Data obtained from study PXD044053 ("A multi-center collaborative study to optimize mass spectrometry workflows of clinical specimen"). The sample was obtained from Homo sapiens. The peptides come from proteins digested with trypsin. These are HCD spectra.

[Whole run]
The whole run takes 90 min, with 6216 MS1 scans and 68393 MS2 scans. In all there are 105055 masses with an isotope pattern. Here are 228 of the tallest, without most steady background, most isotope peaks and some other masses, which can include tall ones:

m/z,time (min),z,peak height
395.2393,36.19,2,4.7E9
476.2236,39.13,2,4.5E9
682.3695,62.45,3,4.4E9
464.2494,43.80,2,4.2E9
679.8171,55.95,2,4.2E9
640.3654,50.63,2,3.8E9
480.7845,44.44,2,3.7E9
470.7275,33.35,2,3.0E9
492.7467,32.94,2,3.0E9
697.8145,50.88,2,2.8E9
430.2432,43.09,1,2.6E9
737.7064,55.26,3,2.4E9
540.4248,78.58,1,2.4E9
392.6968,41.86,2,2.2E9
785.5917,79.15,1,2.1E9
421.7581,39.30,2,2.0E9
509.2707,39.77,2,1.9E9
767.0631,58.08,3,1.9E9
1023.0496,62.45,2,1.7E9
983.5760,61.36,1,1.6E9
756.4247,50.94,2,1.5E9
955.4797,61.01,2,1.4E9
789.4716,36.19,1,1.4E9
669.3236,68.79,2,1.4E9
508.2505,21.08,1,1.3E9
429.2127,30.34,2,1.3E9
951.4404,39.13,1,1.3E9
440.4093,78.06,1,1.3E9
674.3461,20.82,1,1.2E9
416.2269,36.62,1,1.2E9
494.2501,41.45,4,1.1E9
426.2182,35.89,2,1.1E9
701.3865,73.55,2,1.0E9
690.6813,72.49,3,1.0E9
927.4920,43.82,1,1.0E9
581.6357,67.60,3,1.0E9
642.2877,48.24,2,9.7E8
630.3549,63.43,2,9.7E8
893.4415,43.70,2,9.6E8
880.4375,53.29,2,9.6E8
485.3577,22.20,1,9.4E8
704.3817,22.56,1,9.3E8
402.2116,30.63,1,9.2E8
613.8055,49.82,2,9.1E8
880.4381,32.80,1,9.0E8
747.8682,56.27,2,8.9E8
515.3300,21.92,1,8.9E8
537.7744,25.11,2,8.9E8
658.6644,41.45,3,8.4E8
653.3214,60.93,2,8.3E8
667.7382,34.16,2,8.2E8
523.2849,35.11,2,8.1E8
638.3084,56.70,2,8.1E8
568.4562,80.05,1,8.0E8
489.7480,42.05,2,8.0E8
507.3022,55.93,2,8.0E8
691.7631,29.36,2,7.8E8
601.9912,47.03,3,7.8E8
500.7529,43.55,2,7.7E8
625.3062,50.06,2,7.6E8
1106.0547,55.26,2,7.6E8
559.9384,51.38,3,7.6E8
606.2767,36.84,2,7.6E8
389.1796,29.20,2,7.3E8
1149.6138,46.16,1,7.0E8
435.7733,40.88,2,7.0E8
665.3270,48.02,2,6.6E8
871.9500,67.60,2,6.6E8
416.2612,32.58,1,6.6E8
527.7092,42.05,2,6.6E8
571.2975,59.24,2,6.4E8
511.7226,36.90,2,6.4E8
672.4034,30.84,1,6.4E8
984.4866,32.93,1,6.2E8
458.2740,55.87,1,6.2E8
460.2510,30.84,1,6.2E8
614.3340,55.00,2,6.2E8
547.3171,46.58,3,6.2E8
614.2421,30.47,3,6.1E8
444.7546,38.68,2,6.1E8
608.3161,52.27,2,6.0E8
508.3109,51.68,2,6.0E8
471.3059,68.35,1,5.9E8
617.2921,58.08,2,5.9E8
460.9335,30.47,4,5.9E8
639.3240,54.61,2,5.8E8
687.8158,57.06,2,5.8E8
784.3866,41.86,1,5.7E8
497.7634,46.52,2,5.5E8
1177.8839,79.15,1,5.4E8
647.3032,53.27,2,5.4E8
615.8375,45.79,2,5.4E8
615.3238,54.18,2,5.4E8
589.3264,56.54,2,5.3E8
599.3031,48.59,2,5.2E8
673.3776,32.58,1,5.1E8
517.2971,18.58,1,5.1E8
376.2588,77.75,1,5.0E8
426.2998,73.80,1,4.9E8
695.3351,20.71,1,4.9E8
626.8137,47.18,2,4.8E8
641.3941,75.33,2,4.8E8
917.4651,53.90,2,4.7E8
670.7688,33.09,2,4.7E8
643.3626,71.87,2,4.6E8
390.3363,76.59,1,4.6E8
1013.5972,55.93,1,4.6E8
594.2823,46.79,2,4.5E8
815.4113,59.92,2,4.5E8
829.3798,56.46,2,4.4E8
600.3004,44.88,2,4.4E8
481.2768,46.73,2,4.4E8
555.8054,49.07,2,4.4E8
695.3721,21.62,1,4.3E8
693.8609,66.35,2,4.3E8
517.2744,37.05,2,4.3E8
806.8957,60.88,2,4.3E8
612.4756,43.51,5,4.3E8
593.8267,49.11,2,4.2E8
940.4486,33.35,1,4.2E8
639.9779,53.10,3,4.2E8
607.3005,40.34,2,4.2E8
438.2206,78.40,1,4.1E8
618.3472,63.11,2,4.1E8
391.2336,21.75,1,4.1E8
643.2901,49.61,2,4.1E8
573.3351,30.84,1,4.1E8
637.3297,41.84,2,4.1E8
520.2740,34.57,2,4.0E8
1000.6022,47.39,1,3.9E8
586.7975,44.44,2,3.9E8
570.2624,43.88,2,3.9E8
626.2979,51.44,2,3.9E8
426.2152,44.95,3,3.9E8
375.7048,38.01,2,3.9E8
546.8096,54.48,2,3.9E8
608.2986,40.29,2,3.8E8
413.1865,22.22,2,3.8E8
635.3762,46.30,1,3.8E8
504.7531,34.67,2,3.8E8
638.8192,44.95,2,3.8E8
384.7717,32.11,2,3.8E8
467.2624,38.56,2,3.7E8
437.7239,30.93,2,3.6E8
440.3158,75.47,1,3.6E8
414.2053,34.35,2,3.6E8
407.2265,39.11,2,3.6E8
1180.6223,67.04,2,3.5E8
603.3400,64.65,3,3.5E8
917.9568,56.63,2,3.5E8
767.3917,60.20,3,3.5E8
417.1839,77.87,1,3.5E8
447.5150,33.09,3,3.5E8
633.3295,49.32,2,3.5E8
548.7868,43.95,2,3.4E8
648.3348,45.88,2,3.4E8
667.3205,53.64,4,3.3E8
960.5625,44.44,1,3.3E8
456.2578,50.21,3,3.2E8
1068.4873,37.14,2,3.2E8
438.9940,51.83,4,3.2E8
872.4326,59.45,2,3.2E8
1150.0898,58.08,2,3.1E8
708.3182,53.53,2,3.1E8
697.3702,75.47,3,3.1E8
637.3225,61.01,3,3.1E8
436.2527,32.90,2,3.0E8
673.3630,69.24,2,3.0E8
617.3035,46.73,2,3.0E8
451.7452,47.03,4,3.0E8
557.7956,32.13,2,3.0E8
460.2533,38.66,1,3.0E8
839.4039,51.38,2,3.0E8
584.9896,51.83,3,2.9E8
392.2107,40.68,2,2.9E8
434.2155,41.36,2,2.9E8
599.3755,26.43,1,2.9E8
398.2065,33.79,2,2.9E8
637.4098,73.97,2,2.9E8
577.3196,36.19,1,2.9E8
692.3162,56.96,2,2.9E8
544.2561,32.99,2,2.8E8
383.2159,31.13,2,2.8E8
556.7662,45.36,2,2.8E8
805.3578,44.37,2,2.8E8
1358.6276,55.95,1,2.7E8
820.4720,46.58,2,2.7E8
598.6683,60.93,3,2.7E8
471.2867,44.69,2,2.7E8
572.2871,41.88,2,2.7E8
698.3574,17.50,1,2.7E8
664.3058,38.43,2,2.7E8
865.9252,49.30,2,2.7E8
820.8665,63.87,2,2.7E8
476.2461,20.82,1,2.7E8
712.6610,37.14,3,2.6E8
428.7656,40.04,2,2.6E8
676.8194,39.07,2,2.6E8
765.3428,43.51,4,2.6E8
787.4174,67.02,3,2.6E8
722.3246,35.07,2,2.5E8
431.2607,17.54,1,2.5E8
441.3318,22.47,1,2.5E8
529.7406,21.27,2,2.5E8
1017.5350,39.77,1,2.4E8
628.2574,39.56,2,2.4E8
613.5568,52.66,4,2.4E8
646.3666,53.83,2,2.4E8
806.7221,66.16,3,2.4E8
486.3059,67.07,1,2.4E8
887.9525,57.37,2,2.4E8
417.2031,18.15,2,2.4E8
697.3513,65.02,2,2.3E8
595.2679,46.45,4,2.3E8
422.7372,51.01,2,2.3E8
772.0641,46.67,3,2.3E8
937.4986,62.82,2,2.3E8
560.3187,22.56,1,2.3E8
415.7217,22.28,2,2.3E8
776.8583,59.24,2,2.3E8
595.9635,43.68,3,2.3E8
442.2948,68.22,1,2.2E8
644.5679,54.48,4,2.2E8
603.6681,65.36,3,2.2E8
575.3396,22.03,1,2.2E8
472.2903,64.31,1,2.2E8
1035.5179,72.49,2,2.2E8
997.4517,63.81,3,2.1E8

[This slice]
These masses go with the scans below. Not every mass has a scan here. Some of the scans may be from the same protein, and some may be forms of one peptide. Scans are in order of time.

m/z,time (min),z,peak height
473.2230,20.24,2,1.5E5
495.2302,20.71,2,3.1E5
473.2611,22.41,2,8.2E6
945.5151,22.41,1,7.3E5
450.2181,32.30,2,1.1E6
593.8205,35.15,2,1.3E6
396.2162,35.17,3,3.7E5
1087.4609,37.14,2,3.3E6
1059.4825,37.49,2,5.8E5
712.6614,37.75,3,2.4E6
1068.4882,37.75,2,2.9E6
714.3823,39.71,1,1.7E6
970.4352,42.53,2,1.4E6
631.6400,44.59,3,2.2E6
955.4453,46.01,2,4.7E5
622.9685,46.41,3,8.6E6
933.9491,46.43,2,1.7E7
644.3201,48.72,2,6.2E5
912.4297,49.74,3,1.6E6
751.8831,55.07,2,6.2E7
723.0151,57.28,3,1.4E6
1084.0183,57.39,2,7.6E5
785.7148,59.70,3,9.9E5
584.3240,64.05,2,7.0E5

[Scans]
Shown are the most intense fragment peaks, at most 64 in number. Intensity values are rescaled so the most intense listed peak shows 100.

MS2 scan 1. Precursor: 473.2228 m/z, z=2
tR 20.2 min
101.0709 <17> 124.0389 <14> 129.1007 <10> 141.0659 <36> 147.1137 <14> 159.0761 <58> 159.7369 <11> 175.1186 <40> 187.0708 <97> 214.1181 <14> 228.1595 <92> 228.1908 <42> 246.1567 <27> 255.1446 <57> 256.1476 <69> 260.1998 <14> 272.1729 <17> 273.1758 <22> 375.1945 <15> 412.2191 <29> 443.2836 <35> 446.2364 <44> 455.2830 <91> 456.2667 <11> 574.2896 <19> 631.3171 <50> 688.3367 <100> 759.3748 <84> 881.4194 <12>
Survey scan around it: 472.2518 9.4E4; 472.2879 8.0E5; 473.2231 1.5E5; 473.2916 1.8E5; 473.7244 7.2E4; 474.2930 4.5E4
Best candidate: GEAGGQAEAR (very strong)
Assignments:
101.0709  immonium Q
159.0761  a2
175.1186  y1
187.0708  b2
246.1567  y2
375.1945  y3
446.2364  y4
574.2896  y5
631.3171  y6
688.3367  y7
759.3748  y8

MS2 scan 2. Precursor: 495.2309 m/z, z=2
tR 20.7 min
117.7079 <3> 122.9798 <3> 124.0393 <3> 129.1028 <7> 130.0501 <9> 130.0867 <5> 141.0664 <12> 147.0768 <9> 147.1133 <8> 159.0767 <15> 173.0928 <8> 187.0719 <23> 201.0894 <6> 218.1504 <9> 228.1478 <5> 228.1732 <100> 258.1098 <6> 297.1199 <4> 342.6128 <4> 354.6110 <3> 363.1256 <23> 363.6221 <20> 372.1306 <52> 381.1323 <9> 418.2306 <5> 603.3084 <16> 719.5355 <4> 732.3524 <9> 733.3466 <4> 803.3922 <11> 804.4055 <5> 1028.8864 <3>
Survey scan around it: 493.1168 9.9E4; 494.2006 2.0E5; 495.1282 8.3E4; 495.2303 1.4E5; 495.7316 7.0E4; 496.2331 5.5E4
Best candidate: GEAEGQAEAK (very strong)
Assignments:
129.1028  y1-H2O
130.0867  y1-NH3
147.1133  y1
159.0767  a2
187.0719  b2
218.1504  y2
258.1098  b3
418.2306  y4
603.3084  y6
732.3524  y7
803.3922  y8

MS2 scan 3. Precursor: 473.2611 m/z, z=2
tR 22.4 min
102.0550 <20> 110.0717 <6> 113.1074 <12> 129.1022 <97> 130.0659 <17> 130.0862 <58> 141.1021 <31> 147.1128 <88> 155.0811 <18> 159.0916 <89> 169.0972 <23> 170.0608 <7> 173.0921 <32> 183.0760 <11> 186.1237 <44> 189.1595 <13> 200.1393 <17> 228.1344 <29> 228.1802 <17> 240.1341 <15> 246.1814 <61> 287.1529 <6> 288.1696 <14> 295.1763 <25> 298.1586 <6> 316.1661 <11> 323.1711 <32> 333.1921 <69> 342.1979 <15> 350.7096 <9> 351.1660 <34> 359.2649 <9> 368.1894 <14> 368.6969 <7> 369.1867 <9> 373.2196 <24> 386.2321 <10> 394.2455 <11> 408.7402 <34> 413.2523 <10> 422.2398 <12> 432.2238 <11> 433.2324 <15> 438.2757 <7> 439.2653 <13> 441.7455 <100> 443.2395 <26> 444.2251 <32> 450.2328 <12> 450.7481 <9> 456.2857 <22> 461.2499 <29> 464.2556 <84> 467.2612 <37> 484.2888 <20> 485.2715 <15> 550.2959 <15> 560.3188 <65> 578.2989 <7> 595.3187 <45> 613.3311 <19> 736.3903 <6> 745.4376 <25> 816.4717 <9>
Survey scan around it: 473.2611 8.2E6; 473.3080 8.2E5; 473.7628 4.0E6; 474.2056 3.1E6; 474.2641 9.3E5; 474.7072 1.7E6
Best candidate: EAK[Carbamidomethyl]VQWK (strong)
Assignments:
102.0550  a1
129.1022  y1-H2O
130.0862  y1-NH3
147.1128  y1
159.0916  immonium W
173.0921  a2
183.0760  b2-H2O
200.1393  internal VQ-CO
228.1344  internal VQ
316.1661  y2-NH3
333.1921  y2
368.1894  b3-H2O
373.2196  y5^2
408.7402  y6^2
413.2523  internal K[Carbamidomethyl]VQ
443.2395  y3-H2O
444.2251  y3-NH3
461.2499  y3
464.2556  p-H2O^2
467.2612  b4-H2O
484.2888  internal AK[Carbamidomethyl]VQ
485.2715  b4
560.3188  y4
595.3187  b5-H2O
613.3311  b5
745.4376  y5
816.4717  y6

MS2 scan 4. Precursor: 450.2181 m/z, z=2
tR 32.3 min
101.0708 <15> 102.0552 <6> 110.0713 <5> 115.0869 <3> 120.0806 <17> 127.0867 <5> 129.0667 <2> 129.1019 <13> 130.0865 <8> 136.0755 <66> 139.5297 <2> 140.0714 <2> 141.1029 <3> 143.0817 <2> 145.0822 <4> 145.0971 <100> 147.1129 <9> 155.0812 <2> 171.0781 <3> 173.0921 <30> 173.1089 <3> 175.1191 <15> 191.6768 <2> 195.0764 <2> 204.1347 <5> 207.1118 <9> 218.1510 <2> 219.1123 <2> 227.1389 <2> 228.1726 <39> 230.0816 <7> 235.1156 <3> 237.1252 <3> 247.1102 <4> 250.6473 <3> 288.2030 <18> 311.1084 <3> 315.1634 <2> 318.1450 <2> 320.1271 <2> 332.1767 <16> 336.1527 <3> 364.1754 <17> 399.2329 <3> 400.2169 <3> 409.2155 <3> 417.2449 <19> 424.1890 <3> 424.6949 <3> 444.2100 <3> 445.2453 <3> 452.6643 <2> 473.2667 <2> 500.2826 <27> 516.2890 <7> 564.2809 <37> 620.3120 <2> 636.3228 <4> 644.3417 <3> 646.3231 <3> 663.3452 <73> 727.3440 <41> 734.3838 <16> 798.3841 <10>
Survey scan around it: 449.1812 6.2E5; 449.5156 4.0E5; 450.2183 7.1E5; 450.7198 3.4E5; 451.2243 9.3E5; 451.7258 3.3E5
Best candidate: TAYM[Oxidation]ELR (very strong)
Assignments:
102.0552  immonium E
136.0755  immonium Y
145.0971  a2
155.0812  b2-H2O
173.0921  b2
175.1191  y1
288.2030  y2
311.1084  internal YM[Oxidation]
318.1450  b3-H2O
332.1767  y5-CH4SO^2
336.1527  b3
364.1754  y5^2
399.2329  y3-H2O
400.2169  y3-NH3
417.2449  y3
500.2826  y4-CH4SO
564.2809  y4
663.3452  y5-CH4SO
727.3440  y5
734.3838  y6-CH4SO
798.3841  y6

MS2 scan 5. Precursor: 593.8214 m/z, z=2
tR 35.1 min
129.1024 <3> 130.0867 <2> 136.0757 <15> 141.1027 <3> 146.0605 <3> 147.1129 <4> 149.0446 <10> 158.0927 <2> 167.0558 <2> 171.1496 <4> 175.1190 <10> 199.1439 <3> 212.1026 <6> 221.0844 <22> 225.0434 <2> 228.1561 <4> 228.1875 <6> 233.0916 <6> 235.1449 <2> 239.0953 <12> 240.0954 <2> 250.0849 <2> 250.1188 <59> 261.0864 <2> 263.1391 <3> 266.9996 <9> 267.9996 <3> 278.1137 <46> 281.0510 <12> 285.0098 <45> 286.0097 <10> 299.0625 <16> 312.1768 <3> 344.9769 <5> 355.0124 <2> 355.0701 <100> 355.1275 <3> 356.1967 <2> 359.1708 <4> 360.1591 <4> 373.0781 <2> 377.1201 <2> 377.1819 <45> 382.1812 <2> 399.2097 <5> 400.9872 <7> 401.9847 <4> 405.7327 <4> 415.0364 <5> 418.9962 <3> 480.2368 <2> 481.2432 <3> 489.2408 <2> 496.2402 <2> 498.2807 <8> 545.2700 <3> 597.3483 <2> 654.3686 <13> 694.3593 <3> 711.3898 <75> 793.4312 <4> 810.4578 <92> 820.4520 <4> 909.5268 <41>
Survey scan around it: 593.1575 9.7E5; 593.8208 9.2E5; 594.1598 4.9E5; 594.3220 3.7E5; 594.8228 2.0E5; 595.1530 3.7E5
Best candidate: NYVVGGVVSHR (very strong)
Assignments:
136.0757  immonium Y
158.0927  y1-NH3
171.1496  internal VV-CO
175.1190  y1
199.1439  internal VV
235.1449  internal YV-CO
250.1188  a2
261.0864  b2-NH3
263.1391  internal YV
278.1137  b2
312.1768  y2
356.1967  y7^2
359.1708  b3-H2O
360.1591  b3-NH3
377.1819  b3
382.1812  y3-NH3
399.2097  y3
405.7327  y8^2
498.2807  y4
597.3483  y5
654.3686  y6
694.3593  y7-NH3
711.3898  y7
793.4312  y8-NH3
810.4578  y8
909.5268  y9

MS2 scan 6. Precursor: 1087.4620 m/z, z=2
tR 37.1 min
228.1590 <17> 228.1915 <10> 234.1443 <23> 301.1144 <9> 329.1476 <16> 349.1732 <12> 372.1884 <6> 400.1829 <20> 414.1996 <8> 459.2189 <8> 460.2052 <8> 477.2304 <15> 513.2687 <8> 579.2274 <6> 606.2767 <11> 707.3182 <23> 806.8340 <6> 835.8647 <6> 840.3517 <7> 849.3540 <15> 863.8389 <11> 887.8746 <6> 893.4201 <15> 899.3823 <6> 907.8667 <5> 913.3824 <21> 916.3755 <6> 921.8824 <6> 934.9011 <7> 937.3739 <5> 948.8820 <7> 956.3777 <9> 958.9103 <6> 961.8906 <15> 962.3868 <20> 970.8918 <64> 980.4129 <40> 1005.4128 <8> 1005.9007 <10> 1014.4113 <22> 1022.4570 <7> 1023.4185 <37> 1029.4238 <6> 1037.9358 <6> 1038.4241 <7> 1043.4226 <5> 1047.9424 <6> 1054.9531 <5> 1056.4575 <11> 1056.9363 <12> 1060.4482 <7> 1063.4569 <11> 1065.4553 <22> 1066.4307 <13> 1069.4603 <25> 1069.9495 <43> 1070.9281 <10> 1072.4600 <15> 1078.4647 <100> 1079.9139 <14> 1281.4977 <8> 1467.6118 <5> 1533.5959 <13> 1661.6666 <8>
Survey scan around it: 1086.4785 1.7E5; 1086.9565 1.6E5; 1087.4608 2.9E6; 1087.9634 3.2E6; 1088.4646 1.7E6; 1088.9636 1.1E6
Best candidate: unknown

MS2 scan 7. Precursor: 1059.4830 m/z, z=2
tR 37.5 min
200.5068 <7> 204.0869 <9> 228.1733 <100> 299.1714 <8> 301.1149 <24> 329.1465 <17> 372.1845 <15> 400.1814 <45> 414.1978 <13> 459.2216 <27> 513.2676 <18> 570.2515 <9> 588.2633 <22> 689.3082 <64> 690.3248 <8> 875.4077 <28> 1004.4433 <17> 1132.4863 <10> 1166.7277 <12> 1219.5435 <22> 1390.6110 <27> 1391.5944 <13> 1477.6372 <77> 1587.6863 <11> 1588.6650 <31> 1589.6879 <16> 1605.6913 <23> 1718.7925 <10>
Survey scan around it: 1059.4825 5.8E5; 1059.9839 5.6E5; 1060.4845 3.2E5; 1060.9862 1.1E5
Best candidate: VDNALQSGNSQESVTEQD[Dehydrated]SK (weak); else VDNALQSGNSQESVTEQDS[Dehydrated]K (very weak)
Assignments, taking the likeliest candidate:
299.1714  internal NAL
301.1149  internal DNA
329.1465  b3
372.1845  a4
400.1814  b4
414.1978  internal DNAL
459.2216  y4
513.2676  b5
570.2515  y5-H2O
588.2633  y5
689.3082  y6
875.4077  y8
1004.4433  y9
1219.5435  y11
1390.6110  y13
1477.6372  y14
1587.6863  y15-H2O
1588.6650  y15-NH3
1605.6913  y15
1718.7925  y16

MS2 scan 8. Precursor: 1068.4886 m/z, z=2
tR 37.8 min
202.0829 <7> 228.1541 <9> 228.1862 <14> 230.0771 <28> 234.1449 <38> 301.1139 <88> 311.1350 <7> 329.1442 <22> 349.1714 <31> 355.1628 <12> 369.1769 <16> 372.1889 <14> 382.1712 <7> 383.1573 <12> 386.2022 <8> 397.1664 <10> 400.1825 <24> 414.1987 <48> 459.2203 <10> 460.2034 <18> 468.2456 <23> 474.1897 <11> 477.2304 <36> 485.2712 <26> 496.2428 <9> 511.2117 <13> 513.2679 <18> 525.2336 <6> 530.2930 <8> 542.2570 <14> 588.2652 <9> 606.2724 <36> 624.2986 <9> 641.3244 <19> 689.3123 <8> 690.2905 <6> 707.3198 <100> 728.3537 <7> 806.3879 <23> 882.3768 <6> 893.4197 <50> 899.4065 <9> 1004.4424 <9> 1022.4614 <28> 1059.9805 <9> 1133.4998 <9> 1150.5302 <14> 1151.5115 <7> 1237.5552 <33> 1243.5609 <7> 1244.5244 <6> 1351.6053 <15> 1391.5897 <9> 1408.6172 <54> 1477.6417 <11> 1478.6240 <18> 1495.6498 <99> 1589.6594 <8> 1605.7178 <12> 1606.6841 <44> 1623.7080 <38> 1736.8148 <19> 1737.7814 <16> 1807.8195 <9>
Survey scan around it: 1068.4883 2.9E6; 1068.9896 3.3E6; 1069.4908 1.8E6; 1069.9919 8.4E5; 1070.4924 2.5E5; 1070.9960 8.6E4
Best candidate: VDNALQSGNSQESVTEQDSK (very strong)
Assignments:
202.0829  internal NS
230.0771  internal DN
234.1449  y2
301.1139  internal DNA
311.1350  b3-H2O
329.1442  b3
349.1714  y3
372.1889  a4
382.1712  b4-H2O
383.1573  b4-NH3
386.2022  internal LQSG
400.1825  b4
414.1987  internal DNAL
459.2203  y4-H2O
460.2034  y4-NH3
477.2304  y4
485.2712  a5
496.2428  b5-NH3
513.2679  b5
588.2652  y5-H2O
606.2724  y5
624.2986  b6-NH3
641.3244  b6
689.3123  y6-H2O
690.2905  y6-NH3
707.3198  y6
728.3537  b7
806.3879  y7
893.4197  y8
1022.4614  y9
1059.9805  p-NH3^2
1133.4998  y10-NH3
1150.5302  y10
1237.5552  y11
1243.5609  b12
1351.6053  y12
1391.5897  y13-NH3
1408.6172  y13
1477.6417  y14-H2O
1478.6240  y14-NH3
1495.6498  y14
1606.6841  y15-NH3
1623.7080  y15
1807.8195  y17

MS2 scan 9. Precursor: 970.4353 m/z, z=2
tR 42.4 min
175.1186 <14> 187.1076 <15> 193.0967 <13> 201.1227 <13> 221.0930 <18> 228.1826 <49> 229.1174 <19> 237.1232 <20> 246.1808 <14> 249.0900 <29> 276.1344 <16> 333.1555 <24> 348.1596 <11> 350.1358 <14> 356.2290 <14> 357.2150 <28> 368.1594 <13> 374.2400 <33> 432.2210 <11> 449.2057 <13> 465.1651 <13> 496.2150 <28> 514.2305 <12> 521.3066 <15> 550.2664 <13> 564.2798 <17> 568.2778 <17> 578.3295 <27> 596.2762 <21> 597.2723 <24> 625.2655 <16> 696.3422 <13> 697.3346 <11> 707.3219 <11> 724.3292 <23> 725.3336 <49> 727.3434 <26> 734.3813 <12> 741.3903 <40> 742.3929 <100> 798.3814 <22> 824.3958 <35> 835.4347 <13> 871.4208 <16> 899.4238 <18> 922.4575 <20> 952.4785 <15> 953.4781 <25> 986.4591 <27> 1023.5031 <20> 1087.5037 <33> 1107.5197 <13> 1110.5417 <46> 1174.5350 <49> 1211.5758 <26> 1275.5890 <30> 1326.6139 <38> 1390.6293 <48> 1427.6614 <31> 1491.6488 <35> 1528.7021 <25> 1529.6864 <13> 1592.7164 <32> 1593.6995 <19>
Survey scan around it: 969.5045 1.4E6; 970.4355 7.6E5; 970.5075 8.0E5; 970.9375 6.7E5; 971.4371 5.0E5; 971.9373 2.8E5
Relative to scan 4, the neutral mass is about 1040.43 Da heavier. Recurring here: scan 4's y1, y4, y5 and y6.
Best candidate: VTM[Oxidation]TTDTSTSTAYM[Oxidation]ELR (very strong)
Assignments:
175.1186  y1
201.1227  b2
348.1596  b3
350.1358  internal TM[Oxidation]T
449.2057  b4
465.1651  internal M[Oxidation]TTD
564.2798  y4
727.3434  y5
734.3813  y6-CH4SO
798.3814  y6
835.4347  y7-CH4SO
899.4238  y7
922.4575  y8-CH4SO
986.4591  y8
1023.5031  y9-CH4SO
1087.5037  y9
1110.5417  y10-CH4SO
1174.5350  y10
1275.5890  y11
1326.6139  y12-CH4SO
1390.6293  y12
1427.6614  y13-CH4SO
1491.6488  y13
1528.7021  y14-CH4SO
1592.7164  y14

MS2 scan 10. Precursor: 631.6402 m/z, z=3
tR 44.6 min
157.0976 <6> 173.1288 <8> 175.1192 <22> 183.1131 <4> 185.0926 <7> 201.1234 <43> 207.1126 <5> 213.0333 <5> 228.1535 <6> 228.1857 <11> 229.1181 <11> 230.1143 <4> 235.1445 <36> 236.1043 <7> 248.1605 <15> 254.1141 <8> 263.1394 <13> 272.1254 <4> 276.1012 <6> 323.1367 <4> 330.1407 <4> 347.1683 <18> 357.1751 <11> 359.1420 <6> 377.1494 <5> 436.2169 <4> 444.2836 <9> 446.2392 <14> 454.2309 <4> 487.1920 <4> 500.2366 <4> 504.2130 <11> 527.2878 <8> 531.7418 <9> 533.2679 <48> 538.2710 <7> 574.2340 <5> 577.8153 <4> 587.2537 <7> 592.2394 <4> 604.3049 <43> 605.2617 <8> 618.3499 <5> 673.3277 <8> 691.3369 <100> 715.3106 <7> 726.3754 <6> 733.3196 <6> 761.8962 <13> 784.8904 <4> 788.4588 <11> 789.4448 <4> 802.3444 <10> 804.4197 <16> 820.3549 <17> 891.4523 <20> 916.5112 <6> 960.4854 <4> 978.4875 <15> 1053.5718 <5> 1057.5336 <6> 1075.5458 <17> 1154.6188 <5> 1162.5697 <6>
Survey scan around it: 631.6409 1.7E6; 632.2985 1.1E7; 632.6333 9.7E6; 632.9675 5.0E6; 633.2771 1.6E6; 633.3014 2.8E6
Best candidate: DIQMTQSPSTLSASVGDR (very strong)
Assignments:
157.0976  internal VG
175.1192  y1
185.0926  internal SP
201.1234  a2
229.1181  b2
230.1143  internal TQ
254.1141  internal SPS-H2O
272.1254  internal SPS
330.1407  y3-NH3
347.1683  y3
357.1751  b3
446.2392  y4
533.2679  y5
604.3049  y6
673.3277  y7-H2O
691.3369  y7
804.4197  y8

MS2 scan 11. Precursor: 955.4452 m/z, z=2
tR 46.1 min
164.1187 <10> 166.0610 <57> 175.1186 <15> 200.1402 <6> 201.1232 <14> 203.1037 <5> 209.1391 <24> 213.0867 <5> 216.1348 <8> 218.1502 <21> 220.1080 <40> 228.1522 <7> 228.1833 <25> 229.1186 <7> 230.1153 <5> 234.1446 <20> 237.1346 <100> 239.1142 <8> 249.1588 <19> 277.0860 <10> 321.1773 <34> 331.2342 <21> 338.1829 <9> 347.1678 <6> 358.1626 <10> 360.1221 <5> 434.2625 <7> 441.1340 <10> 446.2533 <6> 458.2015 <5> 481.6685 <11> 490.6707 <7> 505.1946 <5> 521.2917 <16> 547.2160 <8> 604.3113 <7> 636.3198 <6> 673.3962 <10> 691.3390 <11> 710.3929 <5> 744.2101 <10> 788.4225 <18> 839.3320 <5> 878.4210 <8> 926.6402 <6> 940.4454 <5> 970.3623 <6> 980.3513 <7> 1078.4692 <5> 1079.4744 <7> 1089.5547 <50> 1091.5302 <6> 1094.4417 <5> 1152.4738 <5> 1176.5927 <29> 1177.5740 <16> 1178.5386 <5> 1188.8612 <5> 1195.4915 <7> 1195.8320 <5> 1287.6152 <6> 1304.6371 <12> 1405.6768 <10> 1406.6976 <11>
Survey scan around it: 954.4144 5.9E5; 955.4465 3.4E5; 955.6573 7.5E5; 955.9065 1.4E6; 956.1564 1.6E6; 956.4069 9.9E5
Against scan 10, the neutral mass is about 16.98 Da heavier. The peaks in common include that scan's b2, y1, y3, y6 and y7.
Best candidate: DIQ[Deamidated]M[Oxidation]TQSPSTLSASVGDR (very strong)
Assignments:
175.1186  y1
201.1232  a2
229.1186  b2
347.1678  y3
358.1626  b3
505.1946  b4
604.3113  y6
691.3390  y7
1089.5547  y11
1176.5927  y12
1287.6152  y13-NH3
1304.6371  y13
1405.6768  y14

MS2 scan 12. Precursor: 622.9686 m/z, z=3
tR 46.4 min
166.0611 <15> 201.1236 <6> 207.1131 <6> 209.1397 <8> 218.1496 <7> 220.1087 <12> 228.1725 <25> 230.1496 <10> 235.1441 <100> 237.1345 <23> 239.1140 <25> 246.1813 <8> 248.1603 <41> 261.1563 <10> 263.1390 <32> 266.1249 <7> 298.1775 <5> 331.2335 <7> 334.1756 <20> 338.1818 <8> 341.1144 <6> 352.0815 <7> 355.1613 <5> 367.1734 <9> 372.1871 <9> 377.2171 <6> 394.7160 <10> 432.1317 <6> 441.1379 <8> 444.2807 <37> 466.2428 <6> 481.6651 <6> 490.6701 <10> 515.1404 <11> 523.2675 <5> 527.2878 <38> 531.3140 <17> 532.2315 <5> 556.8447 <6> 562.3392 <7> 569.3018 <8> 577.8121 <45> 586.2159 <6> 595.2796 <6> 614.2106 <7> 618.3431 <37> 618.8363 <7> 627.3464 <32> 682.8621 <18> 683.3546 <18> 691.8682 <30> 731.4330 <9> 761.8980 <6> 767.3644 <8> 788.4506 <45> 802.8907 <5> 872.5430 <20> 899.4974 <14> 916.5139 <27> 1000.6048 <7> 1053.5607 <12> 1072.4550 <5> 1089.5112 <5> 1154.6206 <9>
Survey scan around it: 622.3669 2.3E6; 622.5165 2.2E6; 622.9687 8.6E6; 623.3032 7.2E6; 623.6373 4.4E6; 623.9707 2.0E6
Best candidate: VYAC[Trioxidation]EVTHQGLSSPVTK (strong)
Assignments:
201.1236  internal VT
230.1496  y2-H2O
235.1441  a2
239.1140  internal TH
248.1603  y2
263.1390  b2
266.1249  internal HQ
298.1775  internal PVT
334.1756  b3
338.1818  internal VTH
352.0815  internal AC[Trioxidation]E
367.1734  internal THQ
444.2807  y4
466.2428  internal VTHQ
515.1404  internal YAC[Trioxidation]E
527.2878  y10^2
531.3140  y5
569.3018  y11-NH3^2
577.8121  y11^2
586.2159  a5
614.2106  b5
618.3431  y6
618.8363  y12-NH3^2
627.3464  y12^2
682.8621  y13-H2O^2
683.3546  y13-NH3^2
691.8682  y13^2
731.4330  y7
767.3644  y14^2
788.4506  y8
802.8907  y15^2
916.5139  y9
1053.5607  y10
1154.6206  y11

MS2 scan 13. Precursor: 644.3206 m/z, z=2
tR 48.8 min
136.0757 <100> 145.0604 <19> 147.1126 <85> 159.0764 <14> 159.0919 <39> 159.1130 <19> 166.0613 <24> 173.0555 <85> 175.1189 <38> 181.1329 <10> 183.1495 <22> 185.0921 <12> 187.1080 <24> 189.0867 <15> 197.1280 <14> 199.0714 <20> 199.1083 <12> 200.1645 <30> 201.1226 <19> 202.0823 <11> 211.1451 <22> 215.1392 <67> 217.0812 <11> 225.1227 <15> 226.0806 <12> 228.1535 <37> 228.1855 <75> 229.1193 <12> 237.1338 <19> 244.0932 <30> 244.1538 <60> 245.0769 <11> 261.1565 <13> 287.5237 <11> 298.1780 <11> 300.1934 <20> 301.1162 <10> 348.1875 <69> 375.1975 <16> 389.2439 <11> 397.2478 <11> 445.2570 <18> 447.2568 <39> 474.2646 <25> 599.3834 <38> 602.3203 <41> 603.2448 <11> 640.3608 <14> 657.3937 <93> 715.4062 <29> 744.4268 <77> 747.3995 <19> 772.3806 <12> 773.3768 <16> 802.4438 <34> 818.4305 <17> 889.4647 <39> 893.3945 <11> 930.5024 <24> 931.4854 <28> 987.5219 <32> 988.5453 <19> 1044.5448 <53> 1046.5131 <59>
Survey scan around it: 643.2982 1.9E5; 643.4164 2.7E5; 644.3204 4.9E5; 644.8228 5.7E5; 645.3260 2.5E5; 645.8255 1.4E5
Best candidate: DGAGGWSPLVSNK (very strong)
Assignments:
145.0604  a2
147.1126  y1
159.0919  immonium W
173.0555  b2
226.0806  b3-H2O
244.0932  b3
261.1565  y2
298.1780  internal SPL
300.1934  internal LVS
301.1162  b4
348.1875  y3
397.2478  internal SPLV
447.2568  y4
640.3608  y6-NH3
657.3937  y6
744.4268  y7
930.5024  y8
987.5219  y9
1044.5448  y10

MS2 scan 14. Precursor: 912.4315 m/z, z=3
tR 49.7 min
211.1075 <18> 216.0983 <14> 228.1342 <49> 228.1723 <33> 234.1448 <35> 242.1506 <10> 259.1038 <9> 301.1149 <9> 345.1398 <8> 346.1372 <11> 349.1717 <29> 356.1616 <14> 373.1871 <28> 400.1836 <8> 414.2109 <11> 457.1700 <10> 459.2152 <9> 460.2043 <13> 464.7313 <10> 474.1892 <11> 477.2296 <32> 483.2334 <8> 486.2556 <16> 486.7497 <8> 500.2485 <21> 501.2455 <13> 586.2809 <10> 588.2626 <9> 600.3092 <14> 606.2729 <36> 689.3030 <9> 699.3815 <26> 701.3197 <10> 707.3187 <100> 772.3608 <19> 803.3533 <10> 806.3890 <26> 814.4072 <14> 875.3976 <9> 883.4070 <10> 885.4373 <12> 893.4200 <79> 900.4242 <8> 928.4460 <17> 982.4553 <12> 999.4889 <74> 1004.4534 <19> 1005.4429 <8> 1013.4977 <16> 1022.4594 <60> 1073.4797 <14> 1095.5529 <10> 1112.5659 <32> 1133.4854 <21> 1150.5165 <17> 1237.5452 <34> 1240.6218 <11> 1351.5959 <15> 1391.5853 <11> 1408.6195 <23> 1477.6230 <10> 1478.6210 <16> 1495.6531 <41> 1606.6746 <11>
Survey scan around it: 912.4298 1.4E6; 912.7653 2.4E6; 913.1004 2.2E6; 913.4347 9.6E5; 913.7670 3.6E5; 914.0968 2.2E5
Compared with scan 8, this peptide measures about 599.31 Da heavier. Recurring here: scan 8's y7, y8, y9, y10, y11, y12, y13 and y14. Shifted by that mass: that scan's b3 to 928.4460 (b7 here), b4 to 999.4889 (b8 here), b5 to 1112.5659 (b9 here), b6 to 1240.6218 (b10 here).
Best candidate: VQWK[Carboxymethyl]VDNALQSGNSQESVTEQDSK (moderate)
Assignments:
211.1075  b2-NH3
216.0983  internal QS
228.1342  b2
234.1448  y2
242.1506  internal LQ
259.1038  internal SGN
301.1149  internal DNA
345.1398  internal SQE
346.1372  internal SGNS
349.1717  y3
373.1871  internal WK[Carboxymethyl]
400.1836  internal VDNA
414.2109  b3
459.2152  y4-H2O
460.2043  y4-NH3
464.7313  b7^2
477.2296  y4
500.2485  b8^2
501.2455  internal QWK[Carboxymethyl]
588.2626  y5-H2O
600.3092  b4
606.2729  y5
689.3030  y6-H2O
699.3815  b5
707.3187  y6
803.3533  y15-H2O^2
806.3890  y7
814.4072  b6
893.4200  y8
928.4460  b7
982.4553  b8-NH3
999.4889  b8
1004.4534  y9-H2O
1005.4429  y9-NH3
1022.4594  y9
1095.5529  b9-NH3
1112.5659  b9
1133.4854  y10-NH3
1150.5165  y10
1237.5452  y11
1240.6218  b10
1351.5959  y12
1391.5853  y13-NH3
1408.6195  y13
1477.6230  y14-H2O
1478.6210  y14-NH3
1495.6531  y14
1606.6746  y15-NH3

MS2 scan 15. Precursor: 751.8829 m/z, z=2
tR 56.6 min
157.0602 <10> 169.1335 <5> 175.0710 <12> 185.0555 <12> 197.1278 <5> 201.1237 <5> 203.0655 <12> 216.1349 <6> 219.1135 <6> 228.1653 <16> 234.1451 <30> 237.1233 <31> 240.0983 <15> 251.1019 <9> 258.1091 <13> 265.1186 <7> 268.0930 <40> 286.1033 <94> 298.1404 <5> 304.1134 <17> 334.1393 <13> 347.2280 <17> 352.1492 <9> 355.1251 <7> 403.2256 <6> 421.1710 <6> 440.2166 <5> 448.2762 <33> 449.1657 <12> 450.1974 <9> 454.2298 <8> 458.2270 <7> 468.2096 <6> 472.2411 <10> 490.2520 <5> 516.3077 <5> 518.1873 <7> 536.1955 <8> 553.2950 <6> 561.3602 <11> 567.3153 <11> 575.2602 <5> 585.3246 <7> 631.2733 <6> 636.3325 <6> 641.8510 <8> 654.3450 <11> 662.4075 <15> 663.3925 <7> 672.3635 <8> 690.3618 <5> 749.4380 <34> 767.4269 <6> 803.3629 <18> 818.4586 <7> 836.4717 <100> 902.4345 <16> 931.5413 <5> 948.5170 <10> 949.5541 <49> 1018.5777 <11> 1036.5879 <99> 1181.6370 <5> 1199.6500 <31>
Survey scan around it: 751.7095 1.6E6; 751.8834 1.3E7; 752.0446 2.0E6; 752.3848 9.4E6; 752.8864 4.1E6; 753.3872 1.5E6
Best candidate: DSTYSLSSTLTLSK (very strong)
Assignments:
175.0710  a2
185.0555  b2-H2O
201.1237  internal SL
203.0655  b2
216.1349  y2-H2O
234.1451  y2
237.1233  internal TY-CO
251.1019  internal YS
265.1186  internal TY
286.1033  b3-H2O
304.1134  b3
334.1393  internal STY-H2O
347.2280  y3
352.1492  internal STY
448.2762  y4
449.1657  b4-H2O
536.1955  b5-H2O
561.3602  y5
641.8510  y12-H2O^2
662.4075  y6
749.4380  y7
818.4586  y8-H2O
836.4717  y8
931.5413  y9-H2O
949.5541  y9
1018.5777  y10-H2O
1036.5879  y10
1181.6370  y11-H2O
1199.6500  y11

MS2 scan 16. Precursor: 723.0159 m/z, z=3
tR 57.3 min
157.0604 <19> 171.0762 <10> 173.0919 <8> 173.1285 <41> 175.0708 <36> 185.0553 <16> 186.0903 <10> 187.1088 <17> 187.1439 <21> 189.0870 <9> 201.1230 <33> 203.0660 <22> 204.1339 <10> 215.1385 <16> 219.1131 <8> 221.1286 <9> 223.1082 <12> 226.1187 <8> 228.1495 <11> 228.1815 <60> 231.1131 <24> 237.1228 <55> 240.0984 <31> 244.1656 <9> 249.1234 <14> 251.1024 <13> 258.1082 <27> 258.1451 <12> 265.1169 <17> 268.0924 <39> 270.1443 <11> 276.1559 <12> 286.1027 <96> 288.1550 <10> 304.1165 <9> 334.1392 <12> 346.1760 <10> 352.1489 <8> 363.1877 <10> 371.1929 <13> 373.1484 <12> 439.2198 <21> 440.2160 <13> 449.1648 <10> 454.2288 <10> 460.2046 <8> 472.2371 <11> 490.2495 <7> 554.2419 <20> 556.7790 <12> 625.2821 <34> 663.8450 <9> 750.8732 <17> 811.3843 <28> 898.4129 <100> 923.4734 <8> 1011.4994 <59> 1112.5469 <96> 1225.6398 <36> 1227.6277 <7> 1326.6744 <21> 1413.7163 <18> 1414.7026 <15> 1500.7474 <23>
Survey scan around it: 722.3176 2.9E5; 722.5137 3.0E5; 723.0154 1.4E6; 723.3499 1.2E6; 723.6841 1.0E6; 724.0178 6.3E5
Relative to scan 15, this peptide measures about 664.27 Da heavier. Shared peaks include scan 15's b2 and b3. Shifted by that mass: scan 15's y2 to 898.4129 (y7 here), y3 to 1011.4994 (y8 here), y4 to 1112.5469 (y9 here), y5 to 1225.6398 (y10 here), y6 to 1326.6744 (y11 here).
Best candidate: DSTYSLSSTLTLSK[Carboxymethyl]ADYEK (moderate)
Assignments:
171.0762  internal ST-H2O
173.1285  internal SL-CO
175.0708  a2
185.0553  b2-H2O
187.1439  internal TL-CO
189.0870  internal ST
201.1230  internal SL
203.0660  b2
215.1385  internal TL
223.1082  internal YS-CO
237.1228  internal TY-CO
251.1024  internal YS
258.1451  y2-H2O
265.1169  internal TY
270.1443  internal SLS-H2O
276.1559  y2
286.1027  b3-H2O
288.1550  internal SLS
304.1165  b3
334.1392  internal STY-H2O
352.1489  internal STY
439.2198  y3
449.1648  b4-H2O
460.2046  internal SK[Carboxymethyl]AD
554.2419  y4
556.7790  y9^2
625.2821  y5
663.8450  y11^2
750.8732  y13^2
811.3843  y6
898.4129  y7
923.4734  y16-H2O^2
1011.4994  y8
1112.5469  y9
1225.6398  y10
1326.6744  y11
1413.7163  y12
1500.7474  y13

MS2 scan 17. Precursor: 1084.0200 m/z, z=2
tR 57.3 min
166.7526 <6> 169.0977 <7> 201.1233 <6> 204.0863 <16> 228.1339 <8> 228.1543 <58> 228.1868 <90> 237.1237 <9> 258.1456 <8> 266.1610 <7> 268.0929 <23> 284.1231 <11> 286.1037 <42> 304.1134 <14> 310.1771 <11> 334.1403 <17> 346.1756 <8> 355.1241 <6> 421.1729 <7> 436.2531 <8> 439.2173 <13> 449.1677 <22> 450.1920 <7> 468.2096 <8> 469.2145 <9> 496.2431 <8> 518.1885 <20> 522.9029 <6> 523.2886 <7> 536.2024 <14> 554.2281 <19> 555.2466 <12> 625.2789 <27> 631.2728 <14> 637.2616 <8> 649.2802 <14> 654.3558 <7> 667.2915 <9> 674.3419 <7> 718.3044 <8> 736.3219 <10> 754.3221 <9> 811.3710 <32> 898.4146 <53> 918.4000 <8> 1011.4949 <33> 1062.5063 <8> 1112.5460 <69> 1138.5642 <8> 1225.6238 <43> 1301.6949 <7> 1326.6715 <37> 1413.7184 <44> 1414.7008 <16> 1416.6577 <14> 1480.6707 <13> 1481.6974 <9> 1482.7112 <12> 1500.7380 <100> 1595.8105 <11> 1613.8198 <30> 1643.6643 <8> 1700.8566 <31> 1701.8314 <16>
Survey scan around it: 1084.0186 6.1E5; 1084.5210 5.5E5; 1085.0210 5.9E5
Against scan 15, the neutral mass is about 664.27 Da heavier. Shared peaks include that scan's b3. Moved by the same mass: scan 15's y2 to 898.4146 (y7 here), y3 to 1011.4949 (y8 here), y4 to 1112.5460 (y9 here), y5 to 1225.6238 (y10 here), y6 to 1326.6715 (y11 here).
Best candidate: DSTYSLSSTLTLSK[Carboxymethyl]ADYEK (moderate)
Assignments:
201.1233  internal SL
258.1456  y2-H2O
286.1037  b3-H2O
304.1134  b3
439.2173  y3
449.1677  b4-H2O
536.2024  b5-H2O
625.2789  y5
649.2802  b6-H2O
667.2915  b6
736.3219  b7-H2O
754.3221  b7
811.3710  y6
898.4146  y7
1011.4949  y8
1112.5460  y9
1225.6238  y10
1326.6715  y11
1413.7184  y12
1482.7112  y13-H2O
1500.7380  y13
1700.8566  y15

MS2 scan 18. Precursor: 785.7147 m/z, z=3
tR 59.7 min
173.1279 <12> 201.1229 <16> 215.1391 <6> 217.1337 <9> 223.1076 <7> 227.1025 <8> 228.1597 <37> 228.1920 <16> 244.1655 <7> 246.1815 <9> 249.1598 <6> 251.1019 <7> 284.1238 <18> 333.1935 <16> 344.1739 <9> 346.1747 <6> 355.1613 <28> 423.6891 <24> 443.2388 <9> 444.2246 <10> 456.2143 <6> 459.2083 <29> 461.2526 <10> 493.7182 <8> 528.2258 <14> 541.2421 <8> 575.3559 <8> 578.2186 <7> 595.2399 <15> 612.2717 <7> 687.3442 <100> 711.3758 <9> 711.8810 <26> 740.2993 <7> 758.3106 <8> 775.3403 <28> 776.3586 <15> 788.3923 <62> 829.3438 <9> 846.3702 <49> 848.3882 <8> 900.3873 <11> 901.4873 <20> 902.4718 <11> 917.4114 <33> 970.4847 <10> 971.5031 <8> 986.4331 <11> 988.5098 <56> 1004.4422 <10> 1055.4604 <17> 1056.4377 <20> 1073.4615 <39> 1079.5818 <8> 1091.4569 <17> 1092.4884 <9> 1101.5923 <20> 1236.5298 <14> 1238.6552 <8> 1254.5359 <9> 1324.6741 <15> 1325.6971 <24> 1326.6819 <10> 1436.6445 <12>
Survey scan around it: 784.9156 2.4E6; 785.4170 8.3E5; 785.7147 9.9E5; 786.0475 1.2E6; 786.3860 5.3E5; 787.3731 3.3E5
Best candidate: [Delta:H(2)C(2)]-TGPPGPPGVVGPQGPTGETGPMGER (very weak)
Assignments:
687.3442  b8
776.3586  y16-H2O^2

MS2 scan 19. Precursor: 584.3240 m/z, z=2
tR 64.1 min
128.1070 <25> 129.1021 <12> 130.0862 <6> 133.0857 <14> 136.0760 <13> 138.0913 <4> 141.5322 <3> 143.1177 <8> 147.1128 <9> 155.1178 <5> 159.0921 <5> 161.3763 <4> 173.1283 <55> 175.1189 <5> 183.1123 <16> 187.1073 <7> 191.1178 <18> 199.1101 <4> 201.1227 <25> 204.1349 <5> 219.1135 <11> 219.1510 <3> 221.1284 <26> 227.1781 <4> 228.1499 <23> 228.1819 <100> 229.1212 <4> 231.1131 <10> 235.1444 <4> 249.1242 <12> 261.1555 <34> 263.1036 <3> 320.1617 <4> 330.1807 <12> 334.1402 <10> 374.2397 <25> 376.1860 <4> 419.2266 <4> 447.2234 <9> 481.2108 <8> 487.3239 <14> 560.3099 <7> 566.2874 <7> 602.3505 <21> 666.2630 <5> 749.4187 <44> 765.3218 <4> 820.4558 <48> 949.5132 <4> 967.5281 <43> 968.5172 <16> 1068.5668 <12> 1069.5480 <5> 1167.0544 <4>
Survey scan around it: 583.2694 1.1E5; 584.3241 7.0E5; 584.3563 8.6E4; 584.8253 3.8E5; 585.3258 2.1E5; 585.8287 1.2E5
Best candidate: VTFAFDLLGGK (very strong)
Assignments:
129.1021  y1-H2O
130.0862  y1-NH3
147.1128  y1
173.1283  a2
183.1123  b2-H2O
187.1073  y2-NH3
191.1178  internal FA-CO
201.1227  b2
204.1349  y2
219.1135  internal FA
221.1284  internal TF-CO
231.1131  internal TF-H2O
249.1242  internal TF
261.1555  y3
263.1036  internal FD
320.1617  internal TFA
330.1807  b3-H2O
334.1402  internal AFD
374.2397  y4
376.1860  internal FDL
419.2266  b4
447.2234  internal AFDL
481.2108  internal FAFD
487.3239  y5
602.3505  y6
749.4187  y7
820.4558  y8
949.5132  y9-H2O
967.5281  y9
1068.5668  y10

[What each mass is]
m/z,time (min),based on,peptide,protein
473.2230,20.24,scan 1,GEAGGQAEAR,CGREF1
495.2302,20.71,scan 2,GEAEGQAEAK,CGREF1
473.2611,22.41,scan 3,EAK[Carbamidomethyl]VQWK,Immunoglobulin kappa light chain (P0DOX7) (or a close relative)
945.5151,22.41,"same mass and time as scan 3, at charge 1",EAK[Carbamidomethyl]VQWK,Immunoglobulin kappa light chain (P0DOX7) (or a close relative)
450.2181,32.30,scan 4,TAYM[Oxidation]ELR,IGHV1-18
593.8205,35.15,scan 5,NYVVGGVVSHR,FBLN1
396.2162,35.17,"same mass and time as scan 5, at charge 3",NYVVGGVVSHR,FBLN1
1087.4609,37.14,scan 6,no label,-
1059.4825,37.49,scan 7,VDNALQSGNSQESVTEQD[Dehydrated]SK (site uncertain),Immunoglobulin kappa light chain (P0DOX7) (or a close relative)
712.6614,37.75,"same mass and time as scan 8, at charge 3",VDNALQSGNSQESVTEQDSK,Immunoglobulin kappa light chain (P0DOX7) (or a close relative)
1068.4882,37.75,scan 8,VDNALQSGNSQESVTEQDSK,Immunoglobulin kappa light chain (P0DOX7) (or a close relative)
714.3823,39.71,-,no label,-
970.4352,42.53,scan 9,VTM[Oxidation]TTDTSTSTAYM[Oxidation]ELR,IGHV1-18
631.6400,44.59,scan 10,DIQMTQSPSTLSASVGDR,Immunoglobulin kappa light chain (P0DOX7) (or a close relative)
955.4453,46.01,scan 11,DIQ[Deamidated]M[Oxidation]TQSPSTLSASVGDR,Immunoglobulin kappa light chain (P0DOX7) (or a close relative)
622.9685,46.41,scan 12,VYAC[Trioxidation]EVTHQGLSSPVTK,Immunoglobulin kappa light chain (P0DOX7) (or a close relative)
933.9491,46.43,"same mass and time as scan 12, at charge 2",VYAC[Trioxidation]EVTHQGLSSPVTK,Immunoglobulin kappa light chain (P0DOX7) (or a close relative)
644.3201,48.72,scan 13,DGAGGWSPLVSNK,CNTNAP4
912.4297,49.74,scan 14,VQWK[Carboxymethyl]VDNALQSGNSQESVTEQDSK (uncertain),"Immunoglobulin kappa light chain (P0DOX7) (or a close relative), if the peptide is right"
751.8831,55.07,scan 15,DSTYSLSSTLTLSK,Immunoglobulin kappa light chain (P0DOX7) (or a close relative)
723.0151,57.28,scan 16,DSTYSLSSTLTLSK[Carboxymethyl]ADYEK (uncertain),"Immunoglobulin kappa light chain (P0DOX7) (or a close relative), if the peptide is right"
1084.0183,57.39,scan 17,DSTYSLSSTLTLSK[Carboxymethyl]ADYEK (uncertain),"Immunoglobulin kappa light chain (P0DOX7) (or a close relative), if the peptide is right"
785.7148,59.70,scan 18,[Delta:H(2)C(2)]-TGPPGPPGVVGPQGPTGETGPMGER (only a guess),"COL5A1, if the peptide is right"
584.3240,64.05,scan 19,VTFAFDLLGGK,GLDN

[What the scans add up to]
- Scans 1 and 2: 2 peptides of Cell growth regulator with EF hand domain protein 1 (CGREF1, Q99674). These scans cover residues 223-232 and 274-283 of its 318 residues.
- Scans 3, 7, 8, 10, 11, 12 and 15: 5 peptides of Immunoglobulin kappa light chain (P0DOX7). These scans cover residues 1-18, 143-183 and 191-207 of its 214 residues. Each could also come from a close relative. Scans 14, 16 and 17 may belong here too.
- Scans 4 and 9: 2 peptides of Immunoglobulin heavy variable 1-18 (IGHV1-18, A0A0C4DH31). These scans cover residues 87-103 of its 117 residues.